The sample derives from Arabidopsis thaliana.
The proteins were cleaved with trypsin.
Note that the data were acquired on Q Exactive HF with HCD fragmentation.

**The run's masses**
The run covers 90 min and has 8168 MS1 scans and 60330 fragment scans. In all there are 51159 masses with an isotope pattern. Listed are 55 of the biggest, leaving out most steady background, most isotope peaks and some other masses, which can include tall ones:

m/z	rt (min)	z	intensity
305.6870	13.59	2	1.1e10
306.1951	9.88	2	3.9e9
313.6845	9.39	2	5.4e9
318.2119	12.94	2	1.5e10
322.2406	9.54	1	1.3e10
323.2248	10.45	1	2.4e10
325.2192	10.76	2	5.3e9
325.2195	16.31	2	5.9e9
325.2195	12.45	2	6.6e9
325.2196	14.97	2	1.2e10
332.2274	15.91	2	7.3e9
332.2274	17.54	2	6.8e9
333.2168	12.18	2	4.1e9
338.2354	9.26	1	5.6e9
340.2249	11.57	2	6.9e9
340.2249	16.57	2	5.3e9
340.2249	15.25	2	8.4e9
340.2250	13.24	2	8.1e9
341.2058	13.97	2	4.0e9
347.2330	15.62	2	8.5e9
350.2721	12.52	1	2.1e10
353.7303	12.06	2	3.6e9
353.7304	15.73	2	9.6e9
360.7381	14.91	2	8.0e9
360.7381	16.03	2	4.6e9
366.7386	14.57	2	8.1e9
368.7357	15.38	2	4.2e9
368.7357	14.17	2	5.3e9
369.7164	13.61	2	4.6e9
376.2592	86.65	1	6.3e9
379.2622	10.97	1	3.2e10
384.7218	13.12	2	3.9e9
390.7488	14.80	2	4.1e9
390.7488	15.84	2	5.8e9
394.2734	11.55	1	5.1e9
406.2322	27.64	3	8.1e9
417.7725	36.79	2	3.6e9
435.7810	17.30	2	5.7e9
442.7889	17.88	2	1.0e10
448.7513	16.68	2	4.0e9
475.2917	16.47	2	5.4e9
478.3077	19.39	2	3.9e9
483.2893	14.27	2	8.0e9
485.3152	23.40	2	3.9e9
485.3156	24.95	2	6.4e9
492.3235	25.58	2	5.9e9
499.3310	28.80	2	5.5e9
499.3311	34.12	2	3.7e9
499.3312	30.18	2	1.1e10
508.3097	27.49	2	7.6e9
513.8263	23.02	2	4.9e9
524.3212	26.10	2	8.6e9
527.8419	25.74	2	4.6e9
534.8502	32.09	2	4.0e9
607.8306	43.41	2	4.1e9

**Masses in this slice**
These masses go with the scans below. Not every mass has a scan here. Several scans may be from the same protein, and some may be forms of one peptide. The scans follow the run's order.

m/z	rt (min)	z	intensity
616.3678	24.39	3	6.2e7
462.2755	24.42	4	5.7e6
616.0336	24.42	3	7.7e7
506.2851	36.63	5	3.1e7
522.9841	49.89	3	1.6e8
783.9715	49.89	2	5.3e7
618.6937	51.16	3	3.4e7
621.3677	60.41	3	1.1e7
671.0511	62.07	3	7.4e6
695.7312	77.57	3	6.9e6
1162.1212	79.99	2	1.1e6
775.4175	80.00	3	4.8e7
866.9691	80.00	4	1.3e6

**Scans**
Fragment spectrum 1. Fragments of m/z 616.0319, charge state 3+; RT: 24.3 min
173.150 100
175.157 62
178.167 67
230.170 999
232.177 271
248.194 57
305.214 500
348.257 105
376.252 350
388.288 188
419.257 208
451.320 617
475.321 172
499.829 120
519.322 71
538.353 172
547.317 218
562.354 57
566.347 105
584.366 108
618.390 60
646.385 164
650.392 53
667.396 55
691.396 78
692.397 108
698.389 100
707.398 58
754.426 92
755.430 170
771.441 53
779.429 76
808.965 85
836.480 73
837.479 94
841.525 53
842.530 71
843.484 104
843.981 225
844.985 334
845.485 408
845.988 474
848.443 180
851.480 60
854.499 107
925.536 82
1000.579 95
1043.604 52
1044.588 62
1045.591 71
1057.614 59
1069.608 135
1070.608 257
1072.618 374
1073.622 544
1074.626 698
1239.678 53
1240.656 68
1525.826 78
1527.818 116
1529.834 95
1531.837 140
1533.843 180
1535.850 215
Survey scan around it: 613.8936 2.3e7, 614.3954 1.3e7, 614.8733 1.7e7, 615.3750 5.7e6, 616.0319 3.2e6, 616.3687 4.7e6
Leading candidate: [TMTpro]-NQVSDK[TMTpro]DK[TMTpro] (prob. 0.99)
Source protein: Heat shock 70 kDa protein BIP2 (BIP2, Q39043)
Fragment assignments: y1 at 451.32, y2 at 566.35, y3++ at 499.83, y6++ at 650.39, b1 at 419.26, b2 at 547.32, b3 at 646.39, b5 at 848.44, b7++ at 698.39, a2 at 519.32, a3 at 618.39, cleaved tag at 305.21

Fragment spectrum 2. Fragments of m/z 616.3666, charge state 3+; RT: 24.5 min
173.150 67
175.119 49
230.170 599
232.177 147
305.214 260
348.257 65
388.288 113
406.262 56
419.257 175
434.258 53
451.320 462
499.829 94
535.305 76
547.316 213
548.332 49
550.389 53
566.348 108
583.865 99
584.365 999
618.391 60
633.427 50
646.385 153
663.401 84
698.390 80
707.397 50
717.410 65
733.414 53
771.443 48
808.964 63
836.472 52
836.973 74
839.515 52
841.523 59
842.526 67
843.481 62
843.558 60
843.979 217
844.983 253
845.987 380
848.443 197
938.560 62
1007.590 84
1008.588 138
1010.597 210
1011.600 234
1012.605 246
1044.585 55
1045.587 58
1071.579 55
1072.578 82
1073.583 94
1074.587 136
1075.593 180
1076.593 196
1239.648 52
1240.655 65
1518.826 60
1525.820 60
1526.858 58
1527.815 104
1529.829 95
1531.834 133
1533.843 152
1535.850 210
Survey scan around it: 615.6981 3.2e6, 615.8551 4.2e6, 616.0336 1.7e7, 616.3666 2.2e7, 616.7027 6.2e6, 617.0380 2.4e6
Leading candidate: [TMTpro]-NQVSDK[TMTpro]DK[TMTpro] via the M+1 peak (prob. 0.99)
Source protein: Heat shock 70 kDa protein BIP2 (BIP2, Q39043)
Fragment assignments: y1 at 451.32, y2 at 566.35, y3++ at 499.83, b1 at 419.26, b2 at 547.32, b3 at 646.39, b4 at 733.41, b5 at 848.44, b7++ at 698.39, y2-H2O at 548.33, a3 at 618.39, cleaved tag at 305.21

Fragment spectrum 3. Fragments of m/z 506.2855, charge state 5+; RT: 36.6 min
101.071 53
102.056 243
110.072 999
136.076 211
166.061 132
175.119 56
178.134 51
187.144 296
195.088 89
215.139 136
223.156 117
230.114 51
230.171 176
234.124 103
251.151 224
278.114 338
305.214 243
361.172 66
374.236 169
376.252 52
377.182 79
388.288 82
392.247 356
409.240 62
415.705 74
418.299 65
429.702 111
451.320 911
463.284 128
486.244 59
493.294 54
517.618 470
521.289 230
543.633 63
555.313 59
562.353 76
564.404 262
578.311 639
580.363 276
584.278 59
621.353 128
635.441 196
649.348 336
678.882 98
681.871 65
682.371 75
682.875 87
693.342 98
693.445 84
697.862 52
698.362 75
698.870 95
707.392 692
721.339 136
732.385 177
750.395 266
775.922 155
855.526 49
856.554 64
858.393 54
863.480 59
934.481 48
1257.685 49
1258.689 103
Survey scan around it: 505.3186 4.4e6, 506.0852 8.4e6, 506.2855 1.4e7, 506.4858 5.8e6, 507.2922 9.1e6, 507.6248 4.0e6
Leading candidate: [TMTpro]-SEGATILHGGSRPEHLEK[TMTpro] via the M+1 peak (prob. 0.99)
Source protein: Aminoaldehyde dehydrogenase ALDH10A8, chloroplastic (ALDH10A8, Q9S795)
Fragment assignments: y1 at 451.32, y2 at 580.36, y3 at 693.45, y9++ at 678.88, y10++ at 707.39, y11++ at 775.92, y11+++ at 517.62, y12+++ at 555.31, b1 at 392.25, b2 at 521.29, b3 at 578.31, b4 at 649.35, b5 at 750.40, b6 at 863.48, y2-H2O at 562.35, b5-H2O at 732.39, a2 at 493.29, a4 at 621.35, internal TI-CO at 187.14, internal HG at 195.09, internal TI at 215.14, internal LH-CO at 223.16, internal GAT at 230.11, internal LH at 251.15, imm(E) at 102.06, imm(H) at 110.07, cleaved tag at 305.21

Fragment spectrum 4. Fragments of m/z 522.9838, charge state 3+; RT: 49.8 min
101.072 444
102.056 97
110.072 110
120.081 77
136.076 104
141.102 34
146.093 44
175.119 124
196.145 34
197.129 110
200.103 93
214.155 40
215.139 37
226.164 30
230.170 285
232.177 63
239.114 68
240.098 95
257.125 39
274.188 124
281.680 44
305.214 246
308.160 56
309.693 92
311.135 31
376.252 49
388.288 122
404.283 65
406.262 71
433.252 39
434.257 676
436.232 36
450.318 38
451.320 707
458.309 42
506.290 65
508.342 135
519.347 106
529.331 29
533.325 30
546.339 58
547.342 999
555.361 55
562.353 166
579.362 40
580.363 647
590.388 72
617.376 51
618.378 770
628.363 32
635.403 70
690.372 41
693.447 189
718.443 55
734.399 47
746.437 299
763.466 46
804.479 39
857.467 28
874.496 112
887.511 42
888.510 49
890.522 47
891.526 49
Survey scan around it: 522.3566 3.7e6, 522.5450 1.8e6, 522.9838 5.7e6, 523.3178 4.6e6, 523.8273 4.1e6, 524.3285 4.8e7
Leading candidate: [TMTpro]-ELAQQIEK[TMTpro] (prob. 0.99)
Source protein: Eukaryotic initiation factor 4A-1 (EIF4A1, P41376) (or a close relative)
Fragment assignments: y1 at 451.32, y1++ at 226.16, y2 at 580.36, y3 at 693.45, b1 at 434.26, b2 at 547.34, b3 at 618.38, b4 at 746.44, b5 at 874.50, y2-H2O at 562.35, y2-H2O++ at 281.68, y4-NH3 at 804.48, b2-H2O at 529.33, b5-NH3 at 857.47, a1 at 406.26, a2 at 519.35, a3 at 590.39, a4 at 718.44, internal AQ at 200.10, internal QQ at 257.13, imm(Q) at 101.07, imm(E) at 102.06, cleaved tag at 305.21

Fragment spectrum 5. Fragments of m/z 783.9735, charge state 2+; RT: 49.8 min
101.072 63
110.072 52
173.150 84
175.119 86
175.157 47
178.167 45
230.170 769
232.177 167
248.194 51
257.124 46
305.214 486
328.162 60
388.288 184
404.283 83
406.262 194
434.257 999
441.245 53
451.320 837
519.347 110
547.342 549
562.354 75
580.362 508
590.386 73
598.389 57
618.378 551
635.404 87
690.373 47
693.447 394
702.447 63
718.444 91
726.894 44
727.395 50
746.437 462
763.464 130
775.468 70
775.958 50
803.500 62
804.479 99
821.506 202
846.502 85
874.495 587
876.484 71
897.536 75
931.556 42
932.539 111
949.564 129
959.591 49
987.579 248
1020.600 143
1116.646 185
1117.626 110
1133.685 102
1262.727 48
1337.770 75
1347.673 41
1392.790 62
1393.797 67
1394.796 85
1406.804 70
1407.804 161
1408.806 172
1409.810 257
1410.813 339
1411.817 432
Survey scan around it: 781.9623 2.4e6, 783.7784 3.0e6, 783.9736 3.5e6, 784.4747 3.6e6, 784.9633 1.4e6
The same neutral mass as scan 4, at another charge and at about the same time. Recurring here: scan 4's b1, b2, b3, b4, b5, y1, y2 and y3.
Leading candidate: [TMTpro]-ELAQQIEK[TMTpro] (prob. 0.99)
Source protein: Eukaryotic initiation factor 4A-1 (EIF4A1, P41376) (or a close relative)
Fragment assignments: y1 at 451.32, y2 at 580.36, y3 at 693.45, y4 at 821.51, y5 at 949.56, y6 at 1020.60, y7 at 1133.69, b1 at 434.26, b2 at 547.34, b3 at 618.38, b4 at 746.44, b5 at 874.50, b6 at 987.58, y2-H2O at 562.35, y4-H2O at 803.50, y4-NH3 at 804.48, y5-H2O at 931.56, y5-NH3 at 932.54, a1 at 406.26, a2 at 519.35, a3 at 590.39, a4 at 718.44, a5 at 846.50, a6 at 959.59, internal QQ at 257.12, internal AQQ at 328.16, internal LAQQ at 441.25, imm(Q) at 101.07, cleaved tag at 305.21

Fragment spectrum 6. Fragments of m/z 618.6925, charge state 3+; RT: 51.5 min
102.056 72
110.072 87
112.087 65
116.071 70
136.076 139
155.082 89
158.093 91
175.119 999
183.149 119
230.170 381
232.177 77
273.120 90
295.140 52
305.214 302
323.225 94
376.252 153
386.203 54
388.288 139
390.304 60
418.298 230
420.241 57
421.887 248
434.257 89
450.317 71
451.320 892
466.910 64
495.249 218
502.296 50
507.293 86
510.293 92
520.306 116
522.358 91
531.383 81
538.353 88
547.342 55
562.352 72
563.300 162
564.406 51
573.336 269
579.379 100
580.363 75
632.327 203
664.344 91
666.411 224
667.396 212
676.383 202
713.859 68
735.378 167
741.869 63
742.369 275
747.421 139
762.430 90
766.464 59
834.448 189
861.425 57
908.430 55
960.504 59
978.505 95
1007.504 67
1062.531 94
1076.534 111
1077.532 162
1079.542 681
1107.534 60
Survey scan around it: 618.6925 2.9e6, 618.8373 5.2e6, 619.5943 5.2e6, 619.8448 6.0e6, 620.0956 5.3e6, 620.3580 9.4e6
Leading candidate: [TMTpro]-EELASSGPLSQK[TMTpro] (prob. 0.90)
Source protein: Adenylate kinase 1, chloroplastic (ADK, Q9ZUU1)
Fragment assignments: y1 at 451.32, y2 at 579.38, y3 at 666.41, b1 at 434.26, b2 at 563.30, b3 at 676.38, b4 at 747.42, b5 at 834.45, b7 at 978.51, y2-NH3 at 562.35, y7-NH3++ at 502.30, b7-H2O at 960.50, imm(E) at 102.06, cleaved tag at 305.21

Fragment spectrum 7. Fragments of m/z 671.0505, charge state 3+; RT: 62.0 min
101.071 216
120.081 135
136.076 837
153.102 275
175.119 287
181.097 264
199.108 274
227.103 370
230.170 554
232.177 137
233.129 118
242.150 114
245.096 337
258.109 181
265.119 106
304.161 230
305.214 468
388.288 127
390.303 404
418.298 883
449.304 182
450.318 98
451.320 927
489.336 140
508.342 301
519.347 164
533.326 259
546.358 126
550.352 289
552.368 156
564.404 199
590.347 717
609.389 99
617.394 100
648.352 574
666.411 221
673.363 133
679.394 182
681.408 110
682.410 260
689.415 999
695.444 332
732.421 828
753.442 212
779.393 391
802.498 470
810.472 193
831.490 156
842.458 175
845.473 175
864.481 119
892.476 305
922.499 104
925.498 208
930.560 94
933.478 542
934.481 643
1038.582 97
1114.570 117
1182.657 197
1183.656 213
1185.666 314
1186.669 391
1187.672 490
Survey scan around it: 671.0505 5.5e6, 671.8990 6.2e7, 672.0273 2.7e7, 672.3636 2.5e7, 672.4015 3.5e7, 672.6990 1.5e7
Leading candidate: [TMTpro]-GLDVIQQAQ[Deamidated]SGTGK[TMTpro] (prob. 0.35); [TMTpro]-GLDVIQQ[Deamidated]AQSGTGK[TMTpro] (prob. 0.35); [TMTpro]-GLDVIQQAQSGTGK[TMTpro] via the M+1 peak (prob. 0.15)
A deamidated peptide is hard to tell from a heavier isotope of the unmodified one.
Source protein: Eukaryotic initiation factor 4A-1 (EIF4A1, P41376) (or a close relative)
Fragment assignments, taking the likeliest candidate: y1 at 451.32, y2 at 508.34, y3 at 609.39, y4 at 666.41, y5 at 753.44, b3 at 590.35, b4 at 689.42, b5 at 802.50, b6 at 930.56, y6-H2O at 864.48, imm(Q) at 101.07, cleaved tag at 305.21

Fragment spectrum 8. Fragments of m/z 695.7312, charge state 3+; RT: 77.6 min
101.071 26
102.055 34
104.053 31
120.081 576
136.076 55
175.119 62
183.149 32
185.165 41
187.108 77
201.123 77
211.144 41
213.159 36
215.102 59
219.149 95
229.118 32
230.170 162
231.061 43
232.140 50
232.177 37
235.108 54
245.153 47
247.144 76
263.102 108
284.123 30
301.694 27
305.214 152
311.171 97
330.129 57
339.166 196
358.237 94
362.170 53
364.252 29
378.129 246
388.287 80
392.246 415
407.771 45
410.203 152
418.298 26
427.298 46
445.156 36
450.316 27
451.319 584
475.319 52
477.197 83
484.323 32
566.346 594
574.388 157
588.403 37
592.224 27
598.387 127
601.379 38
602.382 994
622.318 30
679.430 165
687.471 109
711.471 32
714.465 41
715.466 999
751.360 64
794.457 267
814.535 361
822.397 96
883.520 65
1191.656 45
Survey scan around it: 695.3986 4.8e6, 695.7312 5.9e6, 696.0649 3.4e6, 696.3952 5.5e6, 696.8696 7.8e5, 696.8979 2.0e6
Leading candidate: [TMTpro]-SPLIVFDDVDLDK[TMTpro] via the M+1 peak (prob. 0.50); [TMTpro]-SPIIVFDDVDIDK[TMTpro] via the M+1 peak (prob. 0.50)
I/L variants: identical fragment masses.
Source protein: Aminoaldehyde dehydrogenase ALDH10A8, chloroplastic (ALDH10A8, Q9S795) (or a close relative)
Fragment assignments, taking the likeliest candidate: y1 at 451.32, y2 at 566.35, y3 at 679.43, y4 at 794.46, b1 at 392.25, b3 at 602.38, b4 at 715.47, b5 at 814.54, b8 at 1191.66, a1 at 364.25, a3 at 574.39, a4 at 687.47, internal PL-CO at 183.15, internal IV-CO at 185.17, internal DV-CO at 187.11, internal DL-CO at 201.12, internal PL at 211.14, internal IV at 213.16, internal DV at 215.10, internal VF-CO at 219.15, internal DL at 229.12, internal DD at 231.06, internal FD-CO at 235.11, internal VF at 247.14, internal FD at 263.10, internal DDV at 330.13, internal VFD at 362.17, internal FDD at 378.13, internal DDVD at 445.16, internal VFDD at 477.20, imm(F) at 120.08, cleaved tag at 305.21

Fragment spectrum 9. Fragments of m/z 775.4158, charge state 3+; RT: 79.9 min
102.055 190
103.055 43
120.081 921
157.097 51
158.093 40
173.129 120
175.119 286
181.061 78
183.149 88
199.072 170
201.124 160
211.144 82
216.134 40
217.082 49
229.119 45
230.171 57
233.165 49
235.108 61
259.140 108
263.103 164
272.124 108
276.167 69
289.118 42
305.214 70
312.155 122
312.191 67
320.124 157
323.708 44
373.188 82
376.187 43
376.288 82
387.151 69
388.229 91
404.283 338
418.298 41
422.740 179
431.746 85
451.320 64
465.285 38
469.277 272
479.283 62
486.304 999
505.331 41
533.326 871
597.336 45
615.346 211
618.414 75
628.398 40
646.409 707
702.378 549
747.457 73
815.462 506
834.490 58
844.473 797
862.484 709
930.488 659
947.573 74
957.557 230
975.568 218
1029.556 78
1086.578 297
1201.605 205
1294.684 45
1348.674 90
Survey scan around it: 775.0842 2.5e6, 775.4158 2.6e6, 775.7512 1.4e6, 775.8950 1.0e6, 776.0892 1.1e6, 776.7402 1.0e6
Leading candidate: [TMTpro]-VEIESLFDGVDLSEPLTR via the M+1 peak (prob. 0.99)
Source protein: Heat shock 70 kDa protein BIP2 (BIP2, Q39043)
Fragment assignments: y1 at 175.12, y2 at 276.17, y4 at 486.30, y5 at 615.35, y6 at 702.38, y7 at 815.46, y8 at 930.49, y9 at 1029.56, y10 at 1086.58, y11 at 1201.61, y12 at 1348.67, b1 at 404.28, b2 at 533.33, b3 at 646.41, b5 at 862.48, b6 at 975.57, b9 at 1294.68, y1-NH3 at 158.09, y2-NH3 at 259.14, y4-NH3 at 469.28, y5-H2O at 597.34, b3-H2O at 628.40, b5-H2O at 844.47, b6-H2O at 957.56, a1 at 376.29, a2 at 505.33, a3 at 618.41, a5 at 834.49, a6 at 947.57, internal GV at 157.10, internal SL-CO at 173.13, internal PL-CO at 183.15, internal ES-H2O at 199.07, internal SL at 201.12, internal PL at 211.14, internal ES at 217.08, internal DL at 229.12, internal FD-CO at 235.11, internal FD at 263.10, internal DGV at 272.12, internal PLT at 312.19, internal FDG at 320.12, internal LFD at 376.19, internal DGVD at 387.15, imm(E) at 102.06, imm(F) at 120.08, cleaved tag at 305.21

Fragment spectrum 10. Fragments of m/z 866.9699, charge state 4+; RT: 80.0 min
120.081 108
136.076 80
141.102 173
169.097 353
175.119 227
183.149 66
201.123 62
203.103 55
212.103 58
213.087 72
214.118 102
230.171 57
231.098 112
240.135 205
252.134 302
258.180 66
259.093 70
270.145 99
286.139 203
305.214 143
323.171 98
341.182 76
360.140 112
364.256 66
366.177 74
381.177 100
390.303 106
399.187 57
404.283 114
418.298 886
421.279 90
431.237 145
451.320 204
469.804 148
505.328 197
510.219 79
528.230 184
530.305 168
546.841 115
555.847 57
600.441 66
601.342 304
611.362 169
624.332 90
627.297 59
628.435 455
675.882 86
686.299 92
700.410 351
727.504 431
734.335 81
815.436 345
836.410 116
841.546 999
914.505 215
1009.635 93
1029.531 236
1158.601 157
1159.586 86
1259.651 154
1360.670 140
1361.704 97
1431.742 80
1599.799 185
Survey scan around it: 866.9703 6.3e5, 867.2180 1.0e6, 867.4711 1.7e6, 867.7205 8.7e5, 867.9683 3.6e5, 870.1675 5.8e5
Leading candidate: [TMTpro]-IPIVNPATEEVIGDIPAATTEDVDVAVNAAR (prob. 0.99)
Source protein: Aminoaldehyde dehydrogenase ALDH10A8, chloroplastic (ALDH10A8, Q9S795)
Fragment assignments: y1 at 175.12, y4 at 431.24, y5 at 530.31, y6 at 601.34, y7 at 700.41, y8 at 815.44, y9 at 914.51, y10 at 1029.53, y13 at 1360.67, y16 at 1599.80, b1 at 418.30, b3 at 628.44, b4 at 727.50, b5 at 841.55, b7 at 1009.64, a1 at 390.30, a3 at 600.44, internal PA-CO at 141.10, internal PA at 169.10, internal TT at 203.10, internal NP at 212.10, internal TE-H2O at 213.09, internal VN at 214.12, internal TE at 231.10, internal PAA at 240.14, internal PAT-H2O at 252.13, internal EE at 259.09, internal PAT at 270.15, internal IGD at 286.14, internal PAAT at 341.18, internal TEE at 360.14, internal PATE at 399.19, internal PATEE at 528.23, internal PATEEV at 627.30, cleaved tag at 305.21

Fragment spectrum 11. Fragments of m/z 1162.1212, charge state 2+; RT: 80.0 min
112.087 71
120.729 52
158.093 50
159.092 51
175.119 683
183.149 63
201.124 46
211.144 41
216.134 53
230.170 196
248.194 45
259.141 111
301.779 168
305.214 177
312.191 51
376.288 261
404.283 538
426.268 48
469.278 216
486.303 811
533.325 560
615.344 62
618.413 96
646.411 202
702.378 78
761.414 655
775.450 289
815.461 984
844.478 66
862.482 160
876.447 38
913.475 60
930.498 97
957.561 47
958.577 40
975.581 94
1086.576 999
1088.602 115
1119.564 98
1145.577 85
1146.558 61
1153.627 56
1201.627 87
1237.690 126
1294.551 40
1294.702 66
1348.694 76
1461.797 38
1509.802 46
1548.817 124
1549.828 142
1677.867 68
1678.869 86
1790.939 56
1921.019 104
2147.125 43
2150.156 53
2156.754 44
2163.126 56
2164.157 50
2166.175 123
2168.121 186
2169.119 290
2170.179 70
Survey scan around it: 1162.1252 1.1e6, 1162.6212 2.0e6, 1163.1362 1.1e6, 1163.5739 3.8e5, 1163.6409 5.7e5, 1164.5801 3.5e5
Leading candidate: [TMTpro]-VEIESLFDGVDLSEPLTR (prob. 0.99)
Source protein: Heat shock 70 kDa protein BIP2 (BIP2, Q39043)
Fragment assignments: y1 at 175.12, y4 at 486.30, y5 at 615.34, y6 at 702.38, y7 at 815.46, y8 at 930.50, y10 at 1086.58, y12 at 1348.69, y16 at 1790.94, b1 at 404.28, b2 at 533.33, b3 at 646.41, b4 at 775.45, b5 at 862.48, b6 at 975.58, b9 at 1294.70, y1-NH3 at 158.09, y2-NH3 at 259.14, y4-NH3 at 469.28, y8-NH3 at 913.48, b5-H2O at 844.48, b6-H2O at 957.56, a1 at 376.29, a3 at 618.41, internal PL-CO at 183.15, internal SL at 201.12, internal PL at 211.14, internal PLT at 312.19, imm(R-NH3) at 112.09, cleaved tag at 305.21

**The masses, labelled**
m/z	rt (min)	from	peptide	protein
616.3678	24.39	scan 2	[TMTpro]-NQVSDK[TMTpro]DK[TMTpro] via the M+1 peak	BIP2
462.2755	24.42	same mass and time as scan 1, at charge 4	[TMTpro]-NQVSDK[TMTpro]DK[TMTpro]	BIP2
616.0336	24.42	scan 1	[TMTpro]-NQVSDK[TMTpro]DK[TMTpro]	BIP2
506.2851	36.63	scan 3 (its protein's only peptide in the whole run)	[TMTpro]-SEGATILHGGSRPEHLEK[TMTpro] via the M+1 peak	ALDH10A8 (rests on one peptide)
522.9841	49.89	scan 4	[TMTpro]-ELAQQIEK[TMTpro]	EIF4A1 (or a close relative)
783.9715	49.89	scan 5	[TMTpro]-ELAQQIEK[TMTpro]	EIF4A1 (or a close relative)
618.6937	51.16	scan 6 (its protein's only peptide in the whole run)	[TMTpro]-EELASSGPLSQK[TMTpro]	ADK (rests on one peptide)
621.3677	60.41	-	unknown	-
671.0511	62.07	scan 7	[TMTpro]-GLDVIQQAQ[Deamidated]SGTGK[TMTpro] (uncertain)	EIF4A1 (or a close relative)
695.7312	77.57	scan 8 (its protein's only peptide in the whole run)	[TMTpro]-SPLIVFDDVDLDK[TMTpro] via the M+1 peak (I or L uncertain)	ALDH10A8 (or a close relative) (rests on one peptide)
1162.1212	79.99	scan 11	[TMTpro]-VEIESLFDGVDLSEPLTR	BIP2
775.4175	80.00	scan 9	[TMTpro]-VEIESLFDGVDLSEPLTR via the M+1 peak	BIP2
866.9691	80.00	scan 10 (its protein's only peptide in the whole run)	[TMTpro]-IPIVNPATEEVIGDIPAATTEDVDVAVNAAR	ALDH10A8 (rests on one peptide)

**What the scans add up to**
- Scans 1, 2, 9 and 11: 2 peptides of Heat shock 70 kDa protein BIP2 (BIP2, Q39043). These scans cover residues 313-330 and 582-589 of its 668 residues.
- Scans 3, 8 and 10: 3 peptides of Aminoaldehyde dehydrogenase ALDH10A8, chloroplastic (ALDH10A8, Q9S795). These scans cover residues 25-55, 265-277 and 354-371 of its 501 residues. 1 of the peptides could also come from a close relative.
- Scans 4, 5 and 7: 2 peptides of Eukaryotic initiation factor 4A-1 (EIF4A1, P41376). These scans cover residues 76-89 and 118-125 of its 412 residues. Each could also come from a close relative.